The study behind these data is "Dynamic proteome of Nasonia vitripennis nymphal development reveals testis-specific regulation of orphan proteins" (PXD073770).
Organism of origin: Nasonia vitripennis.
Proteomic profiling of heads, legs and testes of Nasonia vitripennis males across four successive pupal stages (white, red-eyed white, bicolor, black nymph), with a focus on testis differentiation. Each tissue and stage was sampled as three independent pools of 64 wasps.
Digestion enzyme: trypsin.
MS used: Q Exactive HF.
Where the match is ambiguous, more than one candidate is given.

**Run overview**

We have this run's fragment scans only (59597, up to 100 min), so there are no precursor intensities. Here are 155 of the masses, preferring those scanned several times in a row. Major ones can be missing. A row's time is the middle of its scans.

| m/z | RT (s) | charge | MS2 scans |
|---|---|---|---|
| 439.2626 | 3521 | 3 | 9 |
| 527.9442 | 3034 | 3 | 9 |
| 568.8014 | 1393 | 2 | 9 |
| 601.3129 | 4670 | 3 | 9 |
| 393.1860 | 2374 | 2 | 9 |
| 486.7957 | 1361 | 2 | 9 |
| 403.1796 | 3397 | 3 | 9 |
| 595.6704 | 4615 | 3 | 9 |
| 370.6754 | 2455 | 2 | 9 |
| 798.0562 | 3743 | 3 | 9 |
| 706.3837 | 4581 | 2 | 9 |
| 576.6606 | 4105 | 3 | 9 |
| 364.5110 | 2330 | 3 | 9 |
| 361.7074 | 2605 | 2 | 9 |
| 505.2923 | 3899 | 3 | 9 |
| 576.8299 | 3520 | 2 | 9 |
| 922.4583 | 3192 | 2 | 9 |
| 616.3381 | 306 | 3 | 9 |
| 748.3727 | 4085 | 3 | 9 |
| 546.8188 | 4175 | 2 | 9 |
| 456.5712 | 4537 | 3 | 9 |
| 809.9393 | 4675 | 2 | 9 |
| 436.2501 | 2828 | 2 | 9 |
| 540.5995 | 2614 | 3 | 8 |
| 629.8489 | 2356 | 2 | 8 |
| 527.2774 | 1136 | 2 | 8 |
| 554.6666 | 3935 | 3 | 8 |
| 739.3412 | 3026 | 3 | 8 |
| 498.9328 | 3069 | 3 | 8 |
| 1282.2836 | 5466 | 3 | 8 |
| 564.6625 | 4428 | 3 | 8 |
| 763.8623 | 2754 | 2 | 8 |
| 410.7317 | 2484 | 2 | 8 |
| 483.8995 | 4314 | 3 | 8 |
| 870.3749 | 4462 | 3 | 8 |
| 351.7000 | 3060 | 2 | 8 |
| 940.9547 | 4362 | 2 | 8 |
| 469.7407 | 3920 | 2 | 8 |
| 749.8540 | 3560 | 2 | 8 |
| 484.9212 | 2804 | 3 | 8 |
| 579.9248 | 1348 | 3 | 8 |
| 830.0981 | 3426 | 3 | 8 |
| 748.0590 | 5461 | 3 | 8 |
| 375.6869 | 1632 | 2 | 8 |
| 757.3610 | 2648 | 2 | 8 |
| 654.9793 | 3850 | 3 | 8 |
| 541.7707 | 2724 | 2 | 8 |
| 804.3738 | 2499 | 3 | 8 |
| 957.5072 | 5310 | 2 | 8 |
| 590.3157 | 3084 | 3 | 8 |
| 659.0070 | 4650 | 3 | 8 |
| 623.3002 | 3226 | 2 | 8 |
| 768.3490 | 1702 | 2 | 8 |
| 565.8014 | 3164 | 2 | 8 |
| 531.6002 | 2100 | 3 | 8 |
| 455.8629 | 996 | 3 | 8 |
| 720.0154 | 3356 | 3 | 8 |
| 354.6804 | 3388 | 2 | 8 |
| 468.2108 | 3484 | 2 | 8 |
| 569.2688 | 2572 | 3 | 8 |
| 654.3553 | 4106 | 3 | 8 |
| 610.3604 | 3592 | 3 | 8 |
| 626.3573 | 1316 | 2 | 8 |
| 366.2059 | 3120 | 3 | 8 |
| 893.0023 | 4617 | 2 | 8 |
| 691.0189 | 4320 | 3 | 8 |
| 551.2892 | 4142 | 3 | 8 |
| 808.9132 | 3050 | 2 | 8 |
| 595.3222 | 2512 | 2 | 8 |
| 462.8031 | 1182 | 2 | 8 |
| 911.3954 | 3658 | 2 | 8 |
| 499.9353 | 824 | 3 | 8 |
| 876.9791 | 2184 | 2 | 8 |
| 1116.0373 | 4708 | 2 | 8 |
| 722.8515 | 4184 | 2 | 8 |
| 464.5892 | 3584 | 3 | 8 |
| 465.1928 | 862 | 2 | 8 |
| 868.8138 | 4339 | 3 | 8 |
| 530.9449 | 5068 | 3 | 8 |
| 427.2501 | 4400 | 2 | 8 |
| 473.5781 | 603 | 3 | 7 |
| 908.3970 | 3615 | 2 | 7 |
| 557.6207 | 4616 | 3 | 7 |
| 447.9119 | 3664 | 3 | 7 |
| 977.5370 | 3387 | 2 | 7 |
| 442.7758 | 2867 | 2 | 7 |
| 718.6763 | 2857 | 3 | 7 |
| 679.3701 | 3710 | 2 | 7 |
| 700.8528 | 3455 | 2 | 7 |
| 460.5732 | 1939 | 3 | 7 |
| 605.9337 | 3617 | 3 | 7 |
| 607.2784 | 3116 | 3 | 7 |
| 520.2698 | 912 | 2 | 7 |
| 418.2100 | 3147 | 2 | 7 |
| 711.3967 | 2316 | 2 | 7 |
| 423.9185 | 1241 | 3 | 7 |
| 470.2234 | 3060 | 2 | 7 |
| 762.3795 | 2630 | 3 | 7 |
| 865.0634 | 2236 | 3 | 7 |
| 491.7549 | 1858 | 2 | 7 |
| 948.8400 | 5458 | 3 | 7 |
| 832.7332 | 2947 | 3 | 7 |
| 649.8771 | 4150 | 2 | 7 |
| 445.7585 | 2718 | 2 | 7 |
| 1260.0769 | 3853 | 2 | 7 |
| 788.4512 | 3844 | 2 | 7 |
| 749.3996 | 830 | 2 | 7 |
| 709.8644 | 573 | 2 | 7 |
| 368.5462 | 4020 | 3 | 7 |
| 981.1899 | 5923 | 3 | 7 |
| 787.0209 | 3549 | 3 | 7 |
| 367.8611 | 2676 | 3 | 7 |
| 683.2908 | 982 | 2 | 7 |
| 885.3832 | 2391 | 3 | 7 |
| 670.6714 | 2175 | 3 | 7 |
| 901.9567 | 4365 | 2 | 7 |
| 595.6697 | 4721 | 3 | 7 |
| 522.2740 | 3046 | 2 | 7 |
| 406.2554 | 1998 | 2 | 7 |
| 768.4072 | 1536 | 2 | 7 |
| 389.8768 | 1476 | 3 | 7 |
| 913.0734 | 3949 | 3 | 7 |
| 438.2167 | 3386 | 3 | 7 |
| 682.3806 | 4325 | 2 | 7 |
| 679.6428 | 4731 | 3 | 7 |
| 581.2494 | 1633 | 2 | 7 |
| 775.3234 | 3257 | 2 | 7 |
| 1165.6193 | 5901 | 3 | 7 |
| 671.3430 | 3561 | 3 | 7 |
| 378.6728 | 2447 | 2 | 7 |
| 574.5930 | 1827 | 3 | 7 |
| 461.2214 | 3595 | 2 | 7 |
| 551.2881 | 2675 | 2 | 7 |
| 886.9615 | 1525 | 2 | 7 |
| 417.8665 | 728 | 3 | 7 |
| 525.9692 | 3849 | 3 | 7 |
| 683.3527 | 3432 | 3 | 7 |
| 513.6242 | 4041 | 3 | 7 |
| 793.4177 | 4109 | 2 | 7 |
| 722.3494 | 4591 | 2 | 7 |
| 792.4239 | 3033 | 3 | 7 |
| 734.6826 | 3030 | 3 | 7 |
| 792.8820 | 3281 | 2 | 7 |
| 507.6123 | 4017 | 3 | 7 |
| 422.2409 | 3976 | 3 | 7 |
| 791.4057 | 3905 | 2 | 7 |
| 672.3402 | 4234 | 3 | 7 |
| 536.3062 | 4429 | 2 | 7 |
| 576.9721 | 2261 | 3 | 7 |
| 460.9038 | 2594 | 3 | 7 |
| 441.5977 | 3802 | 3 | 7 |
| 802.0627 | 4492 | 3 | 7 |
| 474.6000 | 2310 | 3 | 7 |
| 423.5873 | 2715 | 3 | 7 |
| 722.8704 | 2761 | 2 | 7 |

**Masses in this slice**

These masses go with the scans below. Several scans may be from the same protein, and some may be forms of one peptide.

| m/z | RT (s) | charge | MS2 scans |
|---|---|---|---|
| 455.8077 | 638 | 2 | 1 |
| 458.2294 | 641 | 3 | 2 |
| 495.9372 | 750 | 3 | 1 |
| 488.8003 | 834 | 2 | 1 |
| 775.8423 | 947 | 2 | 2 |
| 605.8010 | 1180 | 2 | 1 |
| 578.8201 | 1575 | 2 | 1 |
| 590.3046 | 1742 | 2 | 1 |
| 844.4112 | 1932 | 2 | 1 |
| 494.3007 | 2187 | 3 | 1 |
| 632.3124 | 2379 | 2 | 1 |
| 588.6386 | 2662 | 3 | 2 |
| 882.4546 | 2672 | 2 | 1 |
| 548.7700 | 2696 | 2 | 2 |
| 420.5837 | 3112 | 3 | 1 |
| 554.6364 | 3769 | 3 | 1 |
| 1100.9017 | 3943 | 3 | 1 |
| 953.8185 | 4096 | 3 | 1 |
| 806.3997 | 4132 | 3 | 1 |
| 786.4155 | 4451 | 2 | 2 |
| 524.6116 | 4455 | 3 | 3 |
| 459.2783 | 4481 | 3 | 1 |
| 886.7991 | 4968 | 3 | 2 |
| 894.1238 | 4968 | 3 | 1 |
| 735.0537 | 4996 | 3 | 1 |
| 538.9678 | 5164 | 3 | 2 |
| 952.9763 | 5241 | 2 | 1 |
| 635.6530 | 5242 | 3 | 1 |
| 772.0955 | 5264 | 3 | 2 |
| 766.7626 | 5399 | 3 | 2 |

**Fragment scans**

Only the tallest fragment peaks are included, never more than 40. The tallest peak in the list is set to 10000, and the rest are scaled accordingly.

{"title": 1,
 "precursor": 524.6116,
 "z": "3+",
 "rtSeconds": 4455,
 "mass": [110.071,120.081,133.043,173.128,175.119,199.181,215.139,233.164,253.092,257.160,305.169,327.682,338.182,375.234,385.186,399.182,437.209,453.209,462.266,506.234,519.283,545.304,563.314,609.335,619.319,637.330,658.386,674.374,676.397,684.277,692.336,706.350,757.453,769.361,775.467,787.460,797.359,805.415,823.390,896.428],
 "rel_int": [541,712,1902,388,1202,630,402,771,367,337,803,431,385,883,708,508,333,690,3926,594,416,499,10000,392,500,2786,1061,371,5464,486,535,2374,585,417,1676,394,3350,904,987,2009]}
Plausible peptides: {"SLHDALC[+57.0215]VLTSTVR": "very high, 99%"}
Source protein: T-complex protein 1 subunit beta (A0A7M7LNN9)
Labelled peaks: 110.071 (imm. H); 133.043 (imm. C(cam)); 173.128 (a2); 175.119 (y1); 215.139 (int. LT); 253.092 (int. HD); 257.160 (y2-17); 338.182 (b3); 375.234 (y3); 399.182 (b7^2); 453.209 (b4); 462.266 (y4); 506.234 (b5-18); 545.304 (y5-18); 563.314 (y5); 609.335 (a6); 619.319 (b6-18); 637.330 (b6); 658.386 (y6-18); 676.397 (y6); 757.453 (y7-18); 769.361 (a7); 775.467 (y7); 797.359 (b7); 896.428 (b8)

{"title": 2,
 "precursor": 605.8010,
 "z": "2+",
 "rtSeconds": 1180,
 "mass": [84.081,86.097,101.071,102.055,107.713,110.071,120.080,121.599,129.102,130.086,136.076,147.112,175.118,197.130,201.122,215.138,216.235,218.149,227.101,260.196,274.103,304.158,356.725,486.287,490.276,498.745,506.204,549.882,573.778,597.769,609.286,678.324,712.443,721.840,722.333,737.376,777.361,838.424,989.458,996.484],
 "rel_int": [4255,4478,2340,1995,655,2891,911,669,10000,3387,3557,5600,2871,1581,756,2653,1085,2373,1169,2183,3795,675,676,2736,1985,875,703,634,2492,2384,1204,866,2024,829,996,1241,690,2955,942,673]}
Plausible peptides: {"SGEVTKFDEAK": "very high, 99%"}
Source protein: UPF3 domain-containing protein (A0A7M7IUC1)
Labelled peaks: 84.081 (imm. K-17); 102.055 (imm. E); 120.080 (imm. F); 129.102 (y1-18); 130.086 (y1-17); 147.112 (y1); 201.122 (y2-17); 218.149 (y2); 274.103 (b3); 609.286 (y5); 737.376 (y6); 838.424 (y7)

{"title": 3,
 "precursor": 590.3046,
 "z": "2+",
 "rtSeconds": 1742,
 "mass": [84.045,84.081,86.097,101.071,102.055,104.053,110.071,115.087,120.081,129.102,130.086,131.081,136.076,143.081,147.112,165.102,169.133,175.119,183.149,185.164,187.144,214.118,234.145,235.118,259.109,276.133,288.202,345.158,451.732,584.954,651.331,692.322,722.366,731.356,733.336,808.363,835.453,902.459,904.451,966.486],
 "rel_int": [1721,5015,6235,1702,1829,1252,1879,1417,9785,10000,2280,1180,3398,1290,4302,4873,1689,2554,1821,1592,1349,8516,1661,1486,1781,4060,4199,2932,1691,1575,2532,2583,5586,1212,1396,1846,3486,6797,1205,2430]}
Plausible peptides: {"VNMIATTGASSK": "very high, 99%"}
Source protein: BED-type domain-containing protein (A0A7M7G8J3)
Labelled peaks: 84.081 (imm. K-17); 86.097 (imm. L/I); 104.053 (imm. M); 129.102 (y1-18); 130.086 (y1-17); 147.112 (y1); 214.118 (b2); 234.145 (y2); 345.158 (b3); 651.331 (y7); 722.366 (y8); 835.453 (y9); 966.486 (y10)

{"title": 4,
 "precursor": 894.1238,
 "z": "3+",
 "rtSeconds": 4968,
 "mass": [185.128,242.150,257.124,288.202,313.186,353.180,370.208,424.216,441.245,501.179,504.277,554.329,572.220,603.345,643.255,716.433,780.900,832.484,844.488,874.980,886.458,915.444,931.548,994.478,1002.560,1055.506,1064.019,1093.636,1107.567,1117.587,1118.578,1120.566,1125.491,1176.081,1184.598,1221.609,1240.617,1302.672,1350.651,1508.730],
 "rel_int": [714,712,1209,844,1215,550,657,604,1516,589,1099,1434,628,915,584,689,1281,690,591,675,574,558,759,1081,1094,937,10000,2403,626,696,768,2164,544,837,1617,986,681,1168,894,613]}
Plausible peptides: {"ALQQLPTVIADNGGYDSAQLVSELR and a sodium ion in place of a proton (+21.982 Da), position not fixed by the fragments": "high, 90%"}
Source protein: T-complex protein 1 subunit beta (A0A7M7LNN9)
Labelled peaks: 185.128 (b2); 242.150 (int. LQ); 257.124 (int. QQ); 288.202 (y2); 313.186 (b3); 370.208 (int. LQQ); 424.216 (b4-17); 441.245 (b4); 504.277 (y4); 554.329 (b5); 603.345 (y5); 716.433 (y6); 844.488 (y7); 915.444 (y17^2); 1002.560 (y9); 1055.506 (y20-17^2); 1064.019 (y20^2); 1117.587 (y10); 1120.566 (y21^2); 1176.081 (y22-17^2); 1184.598 (y22^2); 1508.730 (y14)

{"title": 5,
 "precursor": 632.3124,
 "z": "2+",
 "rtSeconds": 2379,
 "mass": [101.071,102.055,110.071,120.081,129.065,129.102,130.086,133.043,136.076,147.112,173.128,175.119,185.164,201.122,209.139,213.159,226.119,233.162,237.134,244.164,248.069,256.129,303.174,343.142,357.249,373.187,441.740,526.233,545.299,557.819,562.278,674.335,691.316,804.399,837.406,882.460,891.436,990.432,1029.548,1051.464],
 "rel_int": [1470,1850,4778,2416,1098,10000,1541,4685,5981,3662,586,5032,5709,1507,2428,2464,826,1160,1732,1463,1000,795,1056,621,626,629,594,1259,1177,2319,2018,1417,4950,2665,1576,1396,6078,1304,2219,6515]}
Plausible peptides: {"VLC[+57.0215]SIEC[+57.0215]VQR": "very high, 99%"}
Source protein: GST C-terminal domain-containing protein (100113635, A0A7M7G3R3)
Labelled peaks: 101.071 (imm. Q); 102.055 (imm. E); 133.043 (imm. C(cam)); 175.119 (y1); 185.164 (a2); 213.159 (b2); 303.174 (y2); 373.187 (b3); 526.233 (y8^2); 562.278 (y4); 691.316 (y5); 804.399 (y6); 891.436 (y7); 1051.464 (y8)

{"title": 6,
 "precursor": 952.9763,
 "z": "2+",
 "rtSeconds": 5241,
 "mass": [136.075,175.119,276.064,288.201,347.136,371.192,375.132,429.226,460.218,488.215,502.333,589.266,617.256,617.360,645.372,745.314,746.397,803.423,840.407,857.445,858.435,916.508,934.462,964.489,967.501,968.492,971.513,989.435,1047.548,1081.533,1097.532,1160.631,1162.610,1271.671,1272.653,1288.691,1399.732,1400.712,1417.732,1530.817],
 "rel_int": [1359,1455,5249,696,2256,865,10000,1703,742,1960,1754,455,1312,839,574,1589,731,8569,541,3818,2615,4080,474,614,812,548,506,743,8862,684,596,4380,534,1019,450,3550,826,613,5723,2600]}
Plausible peptides: {"C[+57.0215]DVIEQIMIGEDTILR": "very high, 99%"}
Source protein: T-complex protein 1 subunit beta (A0A7M7LNN9)
Labelled peaks: 175.119 (y1); 276.064 (b2); 288.201 (y2); 347.136 (a3); 371.192 (int. IEQ); 375.132 (b3); 460.218 (a4); 488.215 (b4); 502.333 (y4); 589.266 (a5); 617.256 (b5); 617.360 (y5); 745.314 (b6); 746.397 (y6); 803.423 (y7); 916.508 (y8); 989.435 (b8); 1047.548 (y9); 1160.631 (y10); 1271.671 (y11-17); 1288.691 (y11); 1399.732 (y12-18); 1400.712 (y12-17); 1417.732 (y12); 1530.817 (y13)

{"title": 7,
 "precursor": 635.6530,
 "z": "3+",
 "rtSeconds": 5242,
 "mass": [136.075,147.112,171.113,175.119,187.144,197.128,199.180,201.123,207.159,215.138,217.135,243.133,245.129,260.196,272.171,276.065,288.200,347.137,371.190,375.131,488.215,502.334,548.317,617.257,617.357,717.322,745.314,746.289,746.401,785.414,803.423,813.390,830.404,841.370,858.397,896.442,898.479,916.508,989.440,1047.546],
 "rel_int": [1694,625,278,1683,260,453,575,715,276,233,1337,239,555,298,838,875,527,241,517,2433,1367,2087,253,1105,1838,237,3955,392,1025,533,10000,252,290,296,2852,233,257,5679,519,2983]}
The same neutral mass as scan 6, at another charge and at about the same time. The peaks in common include scan 6's y1, y2, y4, y5, y6, y7, y8 and y9.
Plausible peptides: {"C[+57.0215]DVIEQIMIGEDTILR": "very high, 99%"}
Source protein: T-complex protein 1 subunit beta (A0A7M7LNN9)
Labelled peaks: 171.113 (int. IG); 175.119 (y1); 187.144 (int. TI-28); 197.128 (int. TI-18); 215.138 (int. TI); 217.135 (int. IM-28); 243.133 (int. IE); 245.129 (int. IM); 276.065 (b2); 288.200 (y2); 347.137 (a3); 371.190 (int. IEQ); 375.131 (b3); 488.215 (b4); 502.334 (y4); 617.257 (b5); 617.357 (y5); 717.322 (a6); 745.314 (b6); 746.401 (y6); 785.414 (y7-18); 803.423 (y7); 830.404 (a7); 841.370 (b7-17); 858.397 (b7); 916.508 (y8); 989.440 (b8); 1047.546 (y9)

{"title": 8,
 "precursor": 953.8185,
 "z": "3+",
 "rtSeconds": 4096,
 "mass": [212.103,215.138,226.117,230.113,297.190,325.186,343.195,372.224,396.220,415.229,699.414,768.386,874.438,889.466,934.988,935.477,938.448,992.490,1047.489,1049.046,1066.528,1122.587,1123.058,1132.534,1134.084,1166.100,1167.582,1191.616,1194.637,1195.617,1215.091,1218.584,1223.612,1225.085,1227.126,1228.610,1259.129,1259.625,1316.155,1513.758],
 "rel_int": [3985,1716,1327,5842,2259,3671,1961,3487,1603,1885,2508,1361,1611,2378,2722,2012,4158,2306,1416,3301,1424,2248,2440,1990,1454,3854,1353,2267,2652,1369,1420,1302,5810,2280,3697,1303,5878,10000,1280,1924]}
Plausible peptides: {"GATLADSFLDEGFLLDKKPGM[+15.9949]HQPQK": "high, 90%"}
Source protein: T-complex protein 1 subunit beta (A0A7M7LNN9)
Labelled peaks: 212.103 (b3-18); 215.138 (int. TL); 226.117 (int. QP); 230.113 (b3); 325.186 (b4-18); 343.195 (b4); 372.224 (y3); 396.220 (b5-18); 934.988 (y16^2); 938.448 (y8); 992.490 (y17^2); 1049.046 (y18^2); 1066.528 (y9); 1122.587 (y19^2); 1166.100 (y20^2); 1191.616 (y21-64^2); 1194.637 (y10); 1215.091 (y21-17^2); 1223.612 (y21^2); 1227.126 (y22-64^2); 1259.129 (y22^2); 1259.625 (y22^2+i)

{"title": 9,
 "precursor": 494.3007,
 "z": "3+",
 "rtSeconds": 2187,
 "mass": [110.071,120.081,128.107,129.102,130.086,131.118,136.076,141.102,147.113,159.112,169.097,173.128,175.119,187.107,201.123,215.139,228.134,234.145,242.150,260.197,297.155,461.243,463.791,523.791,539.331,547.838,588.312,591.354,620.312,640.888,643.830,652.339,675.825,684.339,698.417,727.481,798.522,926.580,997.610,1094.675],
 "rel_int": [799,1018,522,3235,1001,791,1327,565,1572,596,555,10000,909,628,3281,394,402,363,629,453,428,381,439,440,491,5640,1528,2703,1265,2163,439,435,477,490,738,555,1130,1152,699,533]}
Plausible peptides: {"TVVSPAQATRPIIK": "very high, 99%"}
Source protein: Chromo domain-containing protein (A0A7M7Q2S7)
Labelled peaks: 129.102 (y1-18); 130.086 (y1-17); 141.102 (int. PA-28); 147.113 (y1); 159.112 (int. VS-28); 169.097 (int. PA); 173.128 (a2); 187.107 (int. VS); 201.123 (b2); 260.197 (y2); 297.155 (int. PAQ); 463.791 (y8^2); 547.838 (y10^2); 591.354 (y11^2); 640.888 (y12^2); 727.481 (y6); 798.522 (y7); 926.580 (y8); 997.610 (y9); 1094.675 (y10)

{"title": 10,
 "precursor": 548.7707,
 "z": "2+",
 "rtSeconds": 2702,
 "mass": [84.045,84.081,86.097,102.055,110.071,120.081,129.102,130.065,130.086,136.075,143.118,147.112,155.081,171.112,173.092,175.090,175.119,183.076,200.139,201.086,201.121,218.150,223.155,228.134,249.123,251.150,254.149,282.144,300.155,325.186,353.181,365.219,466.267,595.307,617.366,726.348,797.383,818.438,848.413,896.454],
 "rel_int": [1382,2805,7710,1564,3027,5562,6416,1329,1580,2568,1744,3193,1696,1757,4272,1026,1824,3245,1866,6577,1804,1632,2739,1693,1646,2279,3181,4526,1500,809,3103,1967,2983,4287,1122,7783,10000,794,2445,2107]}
Plausible peptides: {"EAVAMETFAK": "very high, 99%"}
Source protein: T-complex protein 1 subunit beta (A0A7M7LNN9)
Labelled peaks: 84.045 (imm. E-18); 84.081 (imm. K-17); 102.055 (a1); 120.081 (imm. F); 129.102 (y1-18); 130.086 (y1-17); 143.118 (int. AV-28); 147.112 (y1); 171.112 (int. AV); 173.092 (a2); 183.076 (b2-18); 200.139 (y2-18); 201.086 (b2); 201.121 (y2-17); 218.150 (y2); 249.123 (int. TF); 282.144 (b3-18); 300.155 (b3); 353.181 (b4-18); 365.219 (y3); 466.267 (y4); 595.307 (y5); 726.348 (y6); 797.383 (y7); 896.454 (y8)

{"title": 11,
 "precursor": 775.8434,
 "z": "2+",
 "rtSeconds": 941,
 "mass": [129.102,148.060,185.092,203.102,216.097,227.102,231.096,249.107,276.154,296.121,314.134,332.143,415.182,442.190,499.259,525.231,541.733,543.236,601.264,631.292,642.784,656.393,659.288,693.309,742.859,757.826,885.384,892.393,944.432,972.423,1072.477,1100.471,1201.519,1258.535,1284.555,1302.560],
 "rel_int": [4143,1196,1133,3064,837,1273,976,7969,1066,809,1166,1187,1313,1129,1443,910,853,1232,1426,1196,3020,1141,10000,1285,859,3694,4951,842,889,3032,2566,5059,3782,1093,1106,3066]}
Plausible peptides: {"VRDGAC[+57.0215]PESQTTTE": "very high, 99%"}
Source protein: Kazal-like domain-containing protein (100119317, A0A7M7LUK0)
Labelled peaks: 148.060 (y1); 185.092 (int. TT-18); 203.102 (int. TT); 216.097 (int. SQ); 227.102 (int. PE); 231.096 (y2-18); 249.107 (y2); 296.121 (int. PES-18); 314.134 (int. PES); 332.143 (y3-18); 442.190 (int. PESQ); 499.259 (b5); 541.733 (b10-18^2); 543.236 (int. PESQT); 601.264 (b11^2); 631.292 (a6); 642.784 (b12-18^2); 659.288 (b6); 693.309 (b13-18^2); 885.384 (b8); 892.393 (y8); 972.423 (b9); 1072.477 (a10); 1100.471 (b10); 1201.519 (b11); 1284.555 (b12-18); 1302.560 (b12)

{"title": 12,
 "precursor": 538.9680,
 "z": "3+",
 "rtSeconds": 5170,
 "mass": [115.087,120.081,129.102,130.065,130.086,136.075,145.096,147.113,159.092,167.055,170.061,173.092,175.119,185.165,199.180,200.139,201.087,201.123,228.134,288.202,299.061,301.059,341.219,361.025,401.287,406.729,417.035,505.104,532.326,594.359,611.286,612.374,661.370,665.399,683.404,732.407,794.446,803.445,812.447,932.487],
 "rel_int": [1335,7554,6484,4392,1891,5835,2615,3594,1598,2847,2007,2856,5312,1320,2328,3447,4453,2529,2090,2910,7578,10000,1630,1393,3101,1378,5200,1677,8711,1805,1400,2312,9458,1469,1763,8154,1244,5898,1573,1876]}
Plausible peptides: {"QVLLSAAEAAEMILR": "very high, 99%"}
Source protein: T-complex protein 1 subunit beta (A0A7M7LNN9)
Labelled peaks: 173.092 (int. AE-28); 175.119 (y1); 200.139 (a2); 201.087 (int. AE); 201.123 (int. LS); 228.134 (b2); 288.202 (y2); 341.219 (b3); 401.287 (y3); 532.326 (y4); 594.359 (b6-18); 612.374 (b6); 661.370 (y5); 665.399 (b7-18); 683.404 (b7); 732.407 (y6); 794.446 (b8-18); 803.445 (y7); 812.447 (b8); 932.487 (y8)

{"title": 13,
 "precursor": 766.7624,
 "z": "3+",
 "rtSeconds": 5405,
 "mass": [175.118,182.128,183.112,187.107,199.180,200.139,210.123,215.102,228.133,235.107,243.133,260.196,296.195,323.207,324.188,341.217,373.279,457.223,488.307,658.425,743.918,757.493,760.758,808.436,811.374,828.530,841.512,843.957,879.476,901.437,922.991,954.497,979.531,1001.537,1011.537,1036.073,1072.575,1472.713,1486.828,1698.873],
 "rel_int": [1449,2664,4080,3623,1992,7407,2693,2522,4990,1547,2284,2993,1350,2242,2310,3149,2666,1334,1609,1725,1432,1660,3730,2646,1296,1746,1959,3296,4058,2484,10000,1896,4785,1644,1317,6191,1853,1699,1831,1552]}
Against scan 12, this peptide measures about 683.38 Da heavier. Recurring here: scan 12's b2 and b3. Shifted by that mass: scan 12's y7 to 1486.828 (y13 here).
Plausible peptides: {"QVLLSAAEAAEMILRVDDILK": "very high, 99%"}
Source protein: T-complex protein 1 subunit beta (A0A7M7LNN9)
Labelled peaks: 187.107 (int. VD-28); 200.139 (a2); 210.123 (b2-18); 215.102 (int. VD); 228.133 (b2); 260.196 (y2); 323.207 (b3-18); 324.188 (b3-17); 341.217 (b3); 373.279 (y3); 488.307 (y4); 743.918 (y13^2); 760.758 (precursor-18^3); 808.436 (y14^2); 843.957 (y15^2); 879.476 (y16^2); 922.991 (y17^2); 954.497 (b18-18^2); 979.531 (y18^2); 1011.537 (b19-17^2); 1036.073 (y19^2); 1486.828 (y13)

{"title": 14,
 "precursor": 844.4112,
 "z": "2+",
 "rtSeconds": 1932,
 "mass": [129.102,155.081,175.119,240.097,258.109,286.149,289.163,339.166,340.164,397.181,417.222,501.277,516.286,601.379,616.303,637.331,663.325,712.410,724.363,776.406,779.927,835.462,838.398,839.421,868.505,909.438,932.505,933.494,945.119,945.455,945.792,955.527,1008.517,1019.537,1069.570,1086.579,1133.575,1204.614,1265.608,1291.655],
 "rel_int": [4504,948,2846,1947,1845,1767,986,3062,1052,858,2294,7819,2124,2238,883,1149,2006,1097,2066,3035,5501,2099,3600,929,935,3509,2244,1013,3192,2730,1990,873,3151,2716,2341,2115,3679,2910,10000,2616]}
Plausible peptides: {"GPNQSANSGVLM[+15.9949]VQNR": "very high, 99%"}
Source protein: Chromo domain-containing protein (A0A7M7Q2S7)
Labelled peaks: 155.081 (b2); 175.119 (y1); 289.163 (y2); 340.164 (int. PNQ); 397.181 (b4); 417.222 (y3); 516.286 (y4); 637.331 (y12-18^2); 663.325 (y5); 712.410 (y6-64); 776.406 (y6); 868.505 (y8-64); 932.505 (y8); 1019.537 (y9); 1069.570 (y10-64); 1133.575 (y10); 1204.614 (y11); 1291.655 (y12)

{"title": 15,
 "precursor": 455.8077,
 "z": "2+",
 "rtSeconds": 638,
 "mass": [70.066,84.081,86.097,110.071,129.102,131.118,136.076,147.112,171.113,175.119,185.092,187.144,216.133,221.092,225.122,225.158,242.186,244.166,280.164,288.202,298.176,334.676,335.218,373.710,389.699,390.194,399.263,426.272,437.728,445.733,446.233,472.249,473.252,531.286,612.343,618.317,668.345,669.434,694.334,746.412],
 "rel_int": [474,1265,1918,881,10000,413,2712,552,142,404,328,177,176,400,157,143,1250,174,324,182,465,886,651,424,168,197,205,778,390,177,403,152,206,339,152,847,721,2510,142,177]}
Plausible peptides: {"LKPSIKPK": "high, 95%"}
Source protein: Chromo domain-containing protein (A0A7M7Q2S7)
Labelled peaks: 70.066 (imm. P); 84.081 (imm. K-17); 86.097 (imm. L/I); 129.102 (y1-18); 147.112 (y1); 225.158 (b2-17); 242.186 (b2); 244.166 (y2); 280.164 (int. PSI-18); 298.176 (int. PSI); 335.218 (y6^2); 399.263 (y7^2); 426.272 (b4); 669.434 (y6)

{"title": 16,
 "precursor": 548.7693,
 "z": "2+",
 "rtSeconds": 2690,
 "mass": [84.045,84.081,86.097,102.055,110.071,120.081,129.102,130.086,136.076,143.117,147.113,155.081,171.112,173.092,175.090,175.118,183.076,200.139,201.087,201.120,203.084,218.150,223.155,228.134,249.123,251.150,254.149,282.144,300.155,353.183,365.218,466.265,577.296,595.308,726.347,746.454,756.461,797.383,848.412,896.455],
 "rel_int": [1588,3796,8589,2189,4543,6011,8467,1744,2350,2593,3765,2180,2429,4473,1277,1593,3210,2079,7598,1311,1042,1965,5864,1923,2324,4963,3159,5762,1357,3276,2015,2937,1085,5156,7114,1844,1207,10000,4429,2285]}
The same precursor as scan 10 and at about the same time. Shared peaks include that scan's y1, y2, y3, y4, y5, y6, y7 and y8.
Plausible peptides: {"EAVAMETFAK": "very high, 99%"}
Source protein: T-complex protein 1 subunit beta (A0A7M7LNN9)
Labelled peaks: 84.045 (imm. E-18); 84.081 (imm. K-17); 102.055 (a1); 120.081 (imm. F); 129.102 (y1-18); 130.086 (y1-17); 143.117 (int. AV-28); 147.113 (y1); 171.112 (int. AV); 173.092 (a2); 175.090 (int. AM-28); 183.076 (b2-18); 200.139 (y2-18); 201.087 (b2); 203.084 (int. AM); 218.150 (y2); 249.123 (int. TF); 282.144 (b3-18); 300.155 (b3); 353.183 (b4-18); 365.218 (y3); 466.265 (y4); 577.296 (y5-18); 595.308 (y5); 726.347 (y6); 797.383 (y7); 896.455 (y8)

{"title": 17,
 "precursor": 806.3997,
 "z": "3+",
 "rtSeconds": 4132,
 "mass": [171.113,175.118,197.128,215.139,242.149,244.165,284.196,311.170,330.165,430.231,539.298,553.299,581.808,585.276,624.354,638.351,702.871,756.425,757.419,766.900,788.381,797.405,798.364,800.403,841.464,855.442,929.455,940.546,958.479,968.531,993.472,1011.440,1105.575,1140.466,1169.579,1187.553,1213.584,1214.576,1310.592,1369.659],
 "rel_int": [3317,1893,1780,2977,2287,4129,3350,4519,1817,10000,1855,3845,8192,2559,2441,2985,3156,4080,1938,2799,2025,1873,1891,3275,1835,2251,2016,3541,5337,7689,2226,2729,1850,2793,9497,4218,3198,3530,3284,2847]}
Plausible peptides: {"LC[+57.0215]QTAIADLFKMINC[+57.0215]FMGKR": "low, 45%"}
Source protein: Uncharacterized protein (A0A7M7QLW7), if the peptide is right
Labelled peaks: 175.118 (y1); 638.351 (y5); 798.364 (y6); 800.403 (precursor-18^3)

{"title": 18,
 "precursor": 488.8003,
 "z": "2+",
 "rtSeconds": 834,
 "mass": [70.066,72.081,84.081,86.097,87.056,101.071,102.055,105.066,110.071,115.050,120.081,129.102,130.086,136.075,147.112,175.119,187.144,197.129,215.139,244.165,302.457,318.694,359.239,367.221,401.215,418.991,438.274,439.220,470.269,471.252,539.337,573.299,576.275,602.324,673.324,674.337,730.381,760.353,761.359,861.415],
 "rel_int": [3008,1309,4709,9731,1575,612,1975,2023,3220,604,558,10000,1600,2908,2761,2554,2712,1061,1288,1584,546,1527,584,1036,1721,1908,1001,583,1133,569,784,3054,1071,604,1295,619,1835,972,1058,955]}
Plausible peptides: {"TPIRAPPPK": "very high, 99%"}
Source protein: Chromo domain-containing protein (A0A7M7Q2S7)
Labelled peaks: 70.066 (imm. P); 84.081 (imm. K-17); 86.097 (imm. L/I); 129.102 (y1-18); 130.086 (y1-17); 147.112 (y1); 244.165 (y2); 318.694 (b6^2); 367.221 (b7^2); 438.274 (y4)

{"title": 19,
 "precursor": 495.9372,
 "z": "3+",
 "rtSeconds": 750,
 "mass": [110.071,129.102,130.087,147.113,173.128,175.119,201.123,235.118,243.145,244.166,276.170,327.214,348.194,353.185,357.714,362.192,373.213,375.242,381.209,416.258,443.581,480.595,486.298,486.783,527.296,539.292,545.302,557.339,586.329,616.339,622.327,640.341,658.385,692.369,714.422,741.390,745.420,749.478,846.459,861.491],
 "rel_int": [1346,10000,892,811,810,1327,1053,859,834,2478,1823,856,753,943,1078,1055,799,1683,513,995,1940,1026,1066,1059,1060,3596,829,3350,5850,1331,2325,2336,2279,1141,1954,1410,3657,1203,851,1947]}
Plausible peptides: {"GRLPDTTSTANKPK": "very high, 99%"}
Source protein: Chromo domain-containing protein (A0A7M7Q2S7)
Labelled peaks: 129.102 (y1-18); 130.087 (y1-17); 147.113 (y1); 244.166 (y2); 327.214 (b3); 362.192 (b7-18^2); 373.213 (y7^2); 486.298 (y4); 539.292 (b5); 557.339 (y5); 622.327 (b6-18); 640.341 (b6); 658.385 (y6); 741.390 (b7); 745.420 (y7); 846.459 (y8)

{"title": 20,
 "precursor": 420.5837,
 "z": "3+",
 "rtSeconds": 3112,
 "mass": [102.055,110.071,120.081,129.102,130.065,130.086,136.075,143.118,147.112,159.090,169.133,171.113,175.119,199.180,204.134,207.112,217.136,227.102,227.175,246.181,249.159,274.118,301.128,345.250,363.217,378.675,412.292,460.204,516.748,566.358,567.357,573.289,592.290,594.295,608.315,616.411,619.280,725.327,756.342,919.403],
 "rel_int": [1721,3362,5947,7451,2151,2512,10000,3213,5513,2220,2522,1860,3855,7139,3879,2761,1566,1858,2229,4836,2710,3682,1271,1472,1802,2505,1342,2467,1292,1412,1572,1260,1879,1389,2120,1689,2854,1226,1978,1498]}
Plausible peptides: {"KLGITESWVVK": "high, 90%"}
Source protein: T-complex protein 1 subunit beta (A0A7M7LNN9)
Labelled peaks: 102.055 (imm. E); 129.102 (y1-18); 130.086 (y1-17); 147.112 (y1); 159.090 (imm. W); 246.181 (y2); 345.250 (y3); 412.292 (b4)

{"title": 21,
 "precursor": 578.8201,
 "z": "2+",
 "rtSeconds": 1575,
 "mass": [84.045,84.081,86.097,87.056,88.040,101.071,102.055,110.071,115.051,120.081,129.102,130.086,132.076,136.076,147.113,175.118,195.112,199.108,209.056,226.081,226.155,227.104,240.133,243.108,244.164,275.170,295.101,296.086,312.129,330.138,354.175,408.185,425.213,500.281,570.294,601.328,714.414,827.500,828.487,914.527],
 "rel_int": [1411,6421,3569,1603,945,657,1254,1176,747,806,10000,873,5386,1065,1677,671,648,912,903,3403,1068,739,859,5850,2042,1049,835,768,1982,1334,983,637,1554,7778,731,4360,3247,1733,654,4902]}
Plausible peptides: {"NQSLITPQQK": "very high, 99%"}
Source protein: Chromo domain-containing protein (A0A7M7Q2S7)
Labelled peaks: 84.045 (imm. Q-17); 84.081 (imm. K-17); 86.097 (imm. L/I); 87.056 (a1); 101.071 (imm. Q); 129.102 (y1-18); 130.086 (y1-17); 147.113 (y1); 199.108 (int. TP); 226.081 (b2-17); 243.108 (b2); 275.170 (y2); 312.129 (b3-18); 330.138 (b3); 354.175 (int. PQQ); 425.213 (b4-18); 500.281 (y4); 601.328 (y5); 714.414 (y6); 827.500 (y7); 914.527 (y8)

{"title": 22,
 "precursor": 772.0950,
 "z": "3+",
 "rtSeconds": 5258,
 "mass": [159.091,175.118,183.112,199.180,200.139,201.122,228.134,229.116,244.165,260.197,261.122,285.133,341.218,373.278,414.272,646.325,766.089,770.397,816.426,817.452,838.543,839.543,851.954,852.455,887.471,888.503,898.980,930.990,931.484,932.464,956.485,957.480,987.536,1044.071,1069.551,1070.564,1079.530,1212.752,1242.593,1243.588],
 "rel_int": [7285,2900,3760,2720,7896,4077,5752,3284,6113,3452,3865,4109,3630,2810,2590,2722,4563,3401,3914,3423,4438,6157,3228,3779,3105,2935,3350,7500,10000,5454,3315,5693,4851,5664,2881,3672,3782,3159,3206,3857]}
Compared with scan 13, this peptide measures about 16.00 Da heavier. The peaks in common include that scan's b2, b3, y2 and y3. Shifted by that mass, divided by the ion's charge: that scan's y15^2 to 851.954, y16^2 to 887.471, y17^2 to 930.990, y18^2 to 987.536, y19^2 to 1044.071.
Plausible peptides: {"QVLLSAAEAAEM[+15.9949]ILRVDDILK": "high, 90%"}
Source protein: T-complex protein 1 subunit beta (A0A7M7LNN9)
Labelled peaks: 200.139 (a2); 228.134 (b2); 260.197 (y2); 341.218 (b3); 373.278 (y3); 766.089 (precursor-18^3); 851.954 (y15^2); 852.455 (y15^2+i); 887.471 (y16^2); 930.990 (y17^2); 931.484 (y17^2+i); 987.536 (y18^2); 1044.071 (y19^2)

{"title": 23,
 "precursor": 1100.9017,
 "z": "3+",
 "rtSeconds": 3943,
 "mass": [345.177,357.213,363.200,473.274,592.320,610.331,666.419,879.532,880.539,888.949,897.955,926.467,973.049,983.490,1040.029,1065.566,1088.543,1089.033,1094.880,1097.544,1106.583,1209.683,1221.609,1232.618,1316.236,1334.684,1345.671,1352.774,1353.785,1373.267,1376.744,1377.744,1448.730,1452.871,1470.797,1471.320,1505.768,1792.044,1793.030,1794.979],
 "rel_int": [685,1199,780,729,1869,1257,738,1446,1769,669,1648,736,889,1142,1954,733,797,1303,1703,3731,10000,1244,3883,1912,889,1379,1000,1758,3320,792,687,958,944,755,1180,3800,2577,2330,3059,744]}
Plausible peptides: unknown

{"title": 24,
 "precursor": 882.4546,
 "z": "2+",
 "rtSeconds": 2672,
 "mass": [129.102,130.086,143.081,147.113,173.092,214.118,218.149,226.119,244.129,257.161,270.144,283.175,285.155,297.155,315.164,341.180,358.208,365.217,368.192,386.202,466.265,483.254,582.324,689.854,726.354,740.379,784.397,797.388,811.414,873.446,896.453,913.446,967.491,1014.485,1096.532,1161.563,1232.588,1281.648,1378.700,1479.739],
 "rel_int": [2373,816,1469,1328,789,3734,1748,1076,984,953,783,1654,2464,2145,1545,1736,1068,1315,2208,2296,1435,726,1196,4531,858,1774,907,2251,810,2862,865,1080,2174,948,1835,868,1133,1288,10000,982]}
Against scan 10, the neutral mass is about 667.37 Da heavier. Recurring here: that scan's y1, y2, y3, y4, y6, y7 and y8.
Plausible peptides: {"AAAATPGKEAVAMETFAK": "very high, 99%"}
Source protein: T-complex protein 1 subunit beta (A0A7M7LNN9)
Labelled peaks: 129.102 (y1-18); 130.086 (y1-17); 143.081 (b2); 147.113 (y1); 173.092 (int. AT); 214.118 (b3); 218.149 (y2); 226.119 (int. AAT-18); 244.129 (int. AAT); 257.161 (a4); 270.144 (int. ATP); 283.175 (int. PGK); 285.155 (b4); 297.155 (int. GKE-18); 315.164 (int. GKE); 341.180 (int. AATP); 358.208 (a5); 365.217 (y3); 368.192 (b5-18); 386.202 (b5); 466.265 (y4); 483.254 (b6); 582.324 (int. PGKEAV); 689.854 (y13^2); 726.354 (y6); 740.379 (y14^2); 797.388 (y7); 811.414 (y16^2); 873.446 (precursor-18^2); 896.453 (y8); 967.491 (y9); 1096.532 (y10); 1281.648 (y12); 1378.700 (y13); 1479.739 (y14)

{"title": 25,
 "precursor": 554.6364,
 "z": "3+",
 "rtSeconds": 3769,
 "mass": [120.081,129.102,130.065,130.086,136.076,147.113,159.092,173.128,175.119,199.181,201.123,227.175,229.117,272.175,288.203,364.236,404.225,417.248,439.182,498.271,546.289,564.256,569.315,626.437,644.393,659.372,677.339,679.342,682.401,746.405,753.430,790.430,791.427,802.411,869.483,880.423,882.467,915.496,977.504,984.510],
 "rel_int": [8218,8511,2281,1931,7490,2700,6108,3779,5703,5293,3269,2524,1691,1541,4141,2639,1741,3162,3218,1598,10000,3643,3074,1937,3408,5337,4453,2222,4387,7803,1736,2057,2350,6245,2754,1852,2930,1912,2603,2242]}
Plausible peptides: {"IIHPPEDLSLEEIR selected as M+1": "very high, 99%"}
Source protein: BED-type domain-containing protein (A0A7M7G8J3)
Labelled peaks: 175.119 (y1); 199.181 (a2); 227.175 (b2); 288.203 (y2); 364.236 (b3); 417.248 (y3); 439.182 (int. PPED); 546.289 (y4); 659.372 (y5); 746.405 (y6); 802.411 (b7); 915.496 (b8); 984.510 (b9-18)

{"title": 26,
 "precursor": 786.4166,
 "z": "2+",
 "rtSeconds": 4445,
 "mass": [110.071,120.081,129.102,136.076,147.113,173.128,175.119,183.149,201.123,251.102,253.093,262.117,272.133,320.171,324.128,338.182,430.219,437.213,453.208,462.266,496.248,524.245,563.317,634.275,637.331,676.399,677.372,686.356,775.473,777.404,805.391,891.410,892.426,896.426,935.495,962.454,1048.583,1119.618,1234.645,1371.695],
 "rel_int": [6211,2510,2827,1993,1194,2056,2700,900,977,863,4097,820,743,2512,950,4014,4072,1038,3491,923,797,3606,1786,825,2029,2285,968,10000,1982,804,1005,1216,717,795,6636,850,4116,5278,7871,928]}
Same neutral mass as scan 1, in a different charge state and at about the same time. The peaks in common include scan 1's b4, b6, b8, y1, y4, y5, y6 and y7.
Plausible peptides: {"SLHDALC[+57.0215]VLTSTVR": "very high, 99%"}
Source protein: T-complex protein 1 subunit beta (A0A7M7LNN9)
Labelled peaks: 110.071 (imm. H); 173.128 (a2); 175.119 (y1); 201.123 (b2); 253.093 (int. HD); 320.171 (b3-18); 324.128 (int. HDA); 338.182 (b3); 437.213 (int. LHDA); 453.208 (b4); 462.266 (y4); 496.248 (a5); 524.245 (b5); 563.317 (y5); 637.331 (b6); 676.399 (y6); 686.356 (y12^2); 775.473 (y7); 777.404 (precursor-18^2); 896.426 (b8); 935.495 (y8); 1048.583 (y9); 1119.618 (y10); 1234.645 (y11); 1371.695 (y12)

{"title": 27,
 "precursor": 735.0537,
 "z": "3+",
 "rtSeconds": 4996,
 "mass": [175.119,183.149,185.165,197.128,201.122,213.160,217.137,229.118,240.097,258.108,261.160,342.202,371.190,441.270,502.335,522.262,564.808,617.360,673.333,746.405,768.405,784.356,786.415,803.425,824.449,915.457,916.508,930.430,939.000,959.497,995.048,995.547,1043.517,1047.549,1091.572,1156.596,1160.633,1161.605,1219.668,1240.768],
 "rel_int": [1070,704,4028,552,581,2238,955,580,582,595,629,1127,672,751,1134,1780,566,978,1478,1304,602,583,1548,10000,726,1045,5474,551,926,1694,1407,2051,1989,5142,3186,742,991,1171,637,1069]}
Relative to scan 6, the neutral mass is about 298.20 Da heavier. Recurring here: that scan's y1, y4, y5, y6, y7, y8, y9 and y10. Shifted by that mass: that scan's b3 to 673.333 (b6 here), b4 to 786.415 (b7 here), b5 to 915.457 (b8 here), b6 to 1043.517 (b9 here).
Plausible peptides: {"LGKC[+57.0215]DVIEQIMIGEDTILR": "very high, 99%"}
Source protein: T-complex protein 1 subunit beta (A0A7M7LNN9)
Labelled peaks: 175.119 (y1); 185.165 (int. VI-28); 213.160 (int. VI); 240.097 (int. EQ-18); 258.108 (int. EQ); 342.202 (int. VIE); 371.190 (int. IEQ); 502.335 (y4); 522.262 (b9^2); 617.360 (y5); 673.333 (b6); 746.405 (y6); 768.405 (b7-18); 786.415 (b7); 803.425 (y7); 915.457 (b8); 916.508 (y8); 1043.517 (b9); 1047.549 (y9); 1156.596 (b10); 1160.633 (y10)

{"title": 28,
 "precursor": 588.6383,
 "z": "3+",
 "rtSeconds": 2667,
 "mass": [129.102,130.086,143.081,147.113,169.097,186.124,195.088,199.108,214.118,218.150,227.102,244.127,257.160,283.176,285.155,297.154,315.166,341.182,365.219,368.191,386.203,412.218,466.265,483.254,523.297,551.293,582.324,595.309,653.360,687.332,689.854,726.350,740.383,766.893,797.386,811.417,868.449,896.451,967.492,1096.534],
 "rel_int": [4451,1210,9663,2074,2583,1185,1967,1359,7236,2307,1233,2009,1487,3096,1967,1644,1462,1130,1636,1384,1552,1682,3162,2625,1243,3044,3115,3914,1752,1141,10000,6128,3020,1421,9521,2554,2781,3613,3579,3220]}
The same neutral mass as scan 24, in a different charge state and at about the same time. The peaks in common include that scan's y6, y7, y8, y9, y10, y13^2, y14^2 and y16^2.
Plausible peptides: {"AAAATPGKEAVAMETFAK": "very high, 99%"}
Source protein: T-complex protein 1 subunit beta (A0A7M7LNN9)
Labelled peaks: 129.102 (y1-18); 130.086 (y1-17); 143.081 (b2); 147.113 (y1); 186.124 (a3); 199.108 (int. TP); 214.118 (b3); 218.150 (y2); 244.127 (int. AAT); 257.160 (a4); 283.176 (int. PGK); 285.155 (b4); 297.154 (int. GKE-18); 315.166 (int. GKE); 341.182 (int. AATP); 365.219 (y3); 368.191 (b5-18); 386.203 (b5); 412.218 (int. PGKE); 466.265 (y4); 483.254 (b6); 582.324 (int. PGKEAV); 595.309 (y5); 689.854 (y13^2); 726.350 (y6); 740.383 (y14^2); 766.893 (y15-18^2); 797.386 (y7); 811.417 (y16^2); 868.449 (b10); 896.451 (y8); 967.492 (y9); 1096.534 (y10)

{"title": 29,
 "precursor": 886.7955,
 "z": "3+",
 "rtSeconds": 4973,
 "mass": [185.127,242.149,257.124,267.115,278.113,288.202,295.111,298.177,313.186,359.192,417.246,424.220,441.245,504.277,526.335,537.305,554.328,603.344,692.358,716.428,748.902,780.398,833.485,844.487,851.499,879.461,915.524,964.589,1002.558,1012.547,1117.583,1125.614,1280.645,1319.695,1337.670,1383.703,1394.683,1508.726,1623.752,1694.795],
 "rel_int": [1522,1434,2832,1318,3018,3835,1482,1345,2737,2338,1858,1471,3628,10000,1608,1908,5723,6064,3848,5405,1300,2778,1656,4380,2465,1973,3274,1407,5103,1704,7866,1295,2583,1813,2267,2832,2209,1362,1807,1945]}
Relative to scan 4, the neutral mass is about 21.98 Da lighter. Recurring here: scan 4's y2, y4, y5, y6, y7, y9, y10 and y14.
Plausible peptides: {"ALQQLPTVIADNGGYDSAQLVSELR": "very high, 99%"}
Source protein: T-complex protein 1 subunit beta (A0A7M7LNN9)
Labelled peaks: 185.127 (b2); 242.149 (int. LQ); 257.124 (int. QQ); 278.113 (int. GGY); 288.202 (y2); 298.177 (int. PTV); 313.186 (b3); 417.246 (y3); 424.220 (b4-17); 441.245 (b4); 504.277 (y4); 526.335 (a5); 537.305 (b5-17); 554.328 (b5); 603.344 (y5); 716.428 (y6); 833.485 (b8-18); 844.487 (y7); 851.499 (b8); 915.524 (y8); 964.589 (b9); 1002.558 (y9); 1117.583 (y10); 1280.645 (y11); 1337.670 (y12); 1394.683 (y13); 1508.726 (y14); 1623.752 (y15); 1694.795 (y16)

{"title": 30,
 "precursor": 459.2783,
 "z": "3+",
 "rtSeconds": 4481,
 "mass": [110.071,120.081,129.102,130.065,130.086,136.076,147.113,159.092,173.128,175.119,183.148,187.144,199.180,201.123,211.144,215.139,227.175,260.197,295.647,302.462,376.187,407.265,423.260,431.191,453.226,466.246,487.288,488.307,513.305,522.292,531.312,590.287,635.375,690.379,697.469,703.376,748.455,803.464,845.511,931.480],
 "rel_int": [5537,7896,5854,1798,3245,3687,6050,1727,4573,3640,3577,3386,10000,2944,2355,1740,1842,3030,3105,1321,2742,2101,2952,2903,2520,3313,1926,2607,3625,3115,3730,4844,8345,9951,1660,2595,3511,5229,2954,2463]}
Plausible peptides: {"KVTTTPLLDFLK": "very high, 99%"}
Source protein: UPF3 domain-containing protein (A0A7M7IUC1)
Labelled peaks: 120.081 (imm. F); 129.102 (y1-18); 130.086 (y1-17); 147.113 (y1); 211.144 (b2-17); 260.197 (y2); 376.187 (int. LDF); 407.265 (y3); 423.260 (y7^2); 513.305 (b5-18); 522.292 (y4); 531.312 (b5); 635.375 (y5); 748.455 (y6); 845.511 (y7)

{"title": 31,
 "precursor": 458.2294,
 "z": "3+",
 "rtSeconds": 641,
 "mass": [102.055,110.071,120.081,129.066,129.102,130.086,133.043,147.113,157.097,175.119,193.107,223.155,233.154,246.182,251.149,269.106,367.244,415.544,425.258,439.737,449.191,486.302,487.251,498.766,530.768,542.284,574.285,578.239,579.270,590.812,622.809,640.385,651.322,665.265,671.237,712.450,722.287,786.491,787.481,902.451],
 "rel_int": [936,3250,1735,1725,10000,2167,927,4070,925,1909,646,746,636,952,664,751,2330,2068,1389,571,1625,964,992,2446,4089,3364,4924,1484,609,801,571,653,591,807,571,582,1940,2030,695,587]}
Plausible peptides: {"AGPSSAAQAGRPM[+15.9949]R": "very high, 99%"}
Source protein: Chromo domain-containing protein (A0A7M7Q2S7)
Labelled peaks: 129.066 (b2); 175.119 (y1); 415.544 (y12^3); 487.251 (y9^2); 498.766 (y10-64^2); 530.768 (y10^2); 542.284 (y11-64^2); 574.285 (y11^2); 590.812 (y12-64^2); 622.809 (y12^2); 651.322 (y13^2); 902.451 (y8)

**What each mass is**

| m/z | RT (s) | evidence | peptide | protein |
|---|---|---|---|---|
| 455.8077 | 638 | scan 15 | LKPSIKPK | Chromo domain-containing protein (A0A7M7Q2S7) |
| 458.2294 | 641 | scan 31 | AGPSSAAQAGRPM[+15.9949]R | Chromo domain-containing protein (A0A7M7Q2S7) |
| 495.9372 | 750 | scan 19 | GRLPDTTSTANKPK | Chromo domain-containing protein (A0A7M7Q2S7) |
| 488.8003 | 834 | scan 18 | TPIRAPPPK | Chromo domain-containing protein (A0A7M7Q2S7) |
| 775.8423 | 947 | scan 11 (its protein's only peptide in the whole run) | VRDGAC[+57.0215]PESQTTTE | Kazal-like domain-containing protein (A0A7M7LUK0) (rests on one peptide) |
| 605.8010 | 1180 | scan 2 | SGEVTKFDEAK | UPF3 domain-containing protein (A0A7M7IUC1) |
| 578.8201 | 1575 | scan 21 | NQSLITPQQK | Chromo domain-containing protein (A0A7M7Q2S7) |
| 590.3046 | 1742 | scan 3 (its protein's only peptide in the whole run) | VNMIATTGASSK | BED-type domain-containing protein (A0A7M7G8J3) (rests on one peptide) |
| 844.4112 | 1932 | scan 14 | GPNQSANSGVLM[+15.9949]VQNR | Chromo domain-containing protein (A0A7M7Q2S7) |
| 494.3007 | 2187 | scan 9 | TVVSPAQATRPIIK | Chromo domain-containing protein (A0A7M7Q2S7) |
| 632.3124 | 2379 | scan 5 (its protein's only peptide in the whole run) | VLC[+57.0215]SIEC[+57.0215]VQR | GST C-terminal domain-containing protein (A0A7M7G3R3) (rests on one peptide) |
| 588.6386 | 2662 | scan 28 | AAAATPGKEAVAMETFAK | T-complex protein 1 subunit beta (A0A7M7LNN9) |
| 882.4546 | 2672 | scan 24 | AAAATPGKEAVAMETFAK | T-complex protein 1 subunit beta (A0A7M7LNN9) |
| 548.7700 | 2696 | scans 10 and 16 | EAVAMETFAK | T-complex protein 1 subunit beta (A0A7M7LNN9) |
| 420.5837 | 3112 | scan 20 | KLGITESWVVK | T-complex protein 1 subunit beta (A0A7M7LNN9) |
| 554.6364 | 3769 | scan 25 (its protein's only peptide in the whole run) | IIHPPEDLSLEEIR selected as M+1 | BED-type domain-containing protein (A0A7M7G8J3) (rests on one peptide) |
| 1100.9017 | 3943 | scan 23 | unlabelled | - |
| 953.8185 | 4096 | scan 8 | GATLADSFLDEGFLLDKKPGM[+15.9949]HQPQK | T-complex protein 1 subunit beta (A0A7M7LNN9) |
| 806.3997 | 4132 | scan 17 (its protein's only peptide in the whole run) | LC[+57.0215]QTAIADLFKMINC[+57.0215]FMGKR (only a guess) | Uncharacterized protein (A0A7M7QLW7), if the peptide is right (rests on one peptide) |
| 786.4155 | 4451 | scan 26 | SLHDALC[+57.0215]VLTSTVR | T-complex protein 1 subunit beta (A0A7M7LNN9) |
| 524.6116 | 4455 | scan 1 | SLHDALC[+57.0215]VLTSTVR | T-complex protein 1 subunit beta (A0A7M7LNN9) |
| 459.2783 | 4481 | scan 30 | KVTTTPLLDFLK | UPF3 domain-containing protein (A0A7M7IUC1) |
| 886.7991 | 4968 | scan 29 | ALQQLPTVIADNGGYDSAQLVSELR | T-complex protein 1 subunit beta (A0A7M7LNN9) |
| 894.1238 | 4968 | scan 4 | ALQQLPTVIADNGGYDSAQLVSELR, carrying a sodium ion in place of a proton (+21.982 Da) at an undetermined site | T-complex protein 1 subunit beta (A0A7M7LNN9) |
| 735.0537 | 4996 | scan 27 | LGKC[+57.0215]DVIEQIMIGEDTILR | T-complex protein 1 subunit beta (A0A7M7LNN9) |
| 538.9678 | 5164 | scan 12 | QVLLSAAEAAEMILR | T-complex protein 1 subunit beta (A0A7M7LNN9) |
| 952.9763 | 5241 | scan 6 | C[+57.0215]DVIEQIMIGEDTILR | T-complex protein 1 subunit beta (A0A7M7LNN9) |
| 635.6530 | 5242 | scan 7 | C[+57.0215]DVIEQIMIGEDTILR | T-complex protein 1 subunit beta (A0A7M7LNN9) |
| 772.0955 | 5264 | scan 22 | QVLLSAAEAAEM[+15.9949]ILRVDDILK | T-complex protein 1 subunit beta (A0A7M7LNN9) |
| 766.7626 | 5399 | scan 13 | QVLLSAAEAAEMILRVDDILK | T-complex protein 1 subunit beta (A0A7M7LNN9) |

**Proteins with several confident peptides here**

- Scans 1, 4, 6, 7, 8, 10, 12, 13, 16, 20, 22, 24, 26, 27, 28 and 29: 10 peptides of T-complex protein 1 subunit beta (A0A7M7LNN9). These scans cover residues 205-230, 342-360, 388-401, 423-465, 489-499 and 501-521 of its 534 residues.
- Scans 2 and 30: 2 peptides of UPF3 domain-containing protein (A0A7M7IUC1). These scans cover residues 188-199 and 416-426 of its 631 residues.
- Scans 3 and 25: 2 peptides of BED-type domain-containing protein (A0A7M7G8J3). These scans cover residues 254-279 of its 461 residues.
- Scans 9, 14, 15, 18, 19, 21 and 31: 7 peptides of Chromo domain-containing protein (A0A7M7Q2S7). These scans cover residues 189-196, 303-316, 472-487, 619-627, 670-683, 690-699 and 735-748 of its 1190 residues.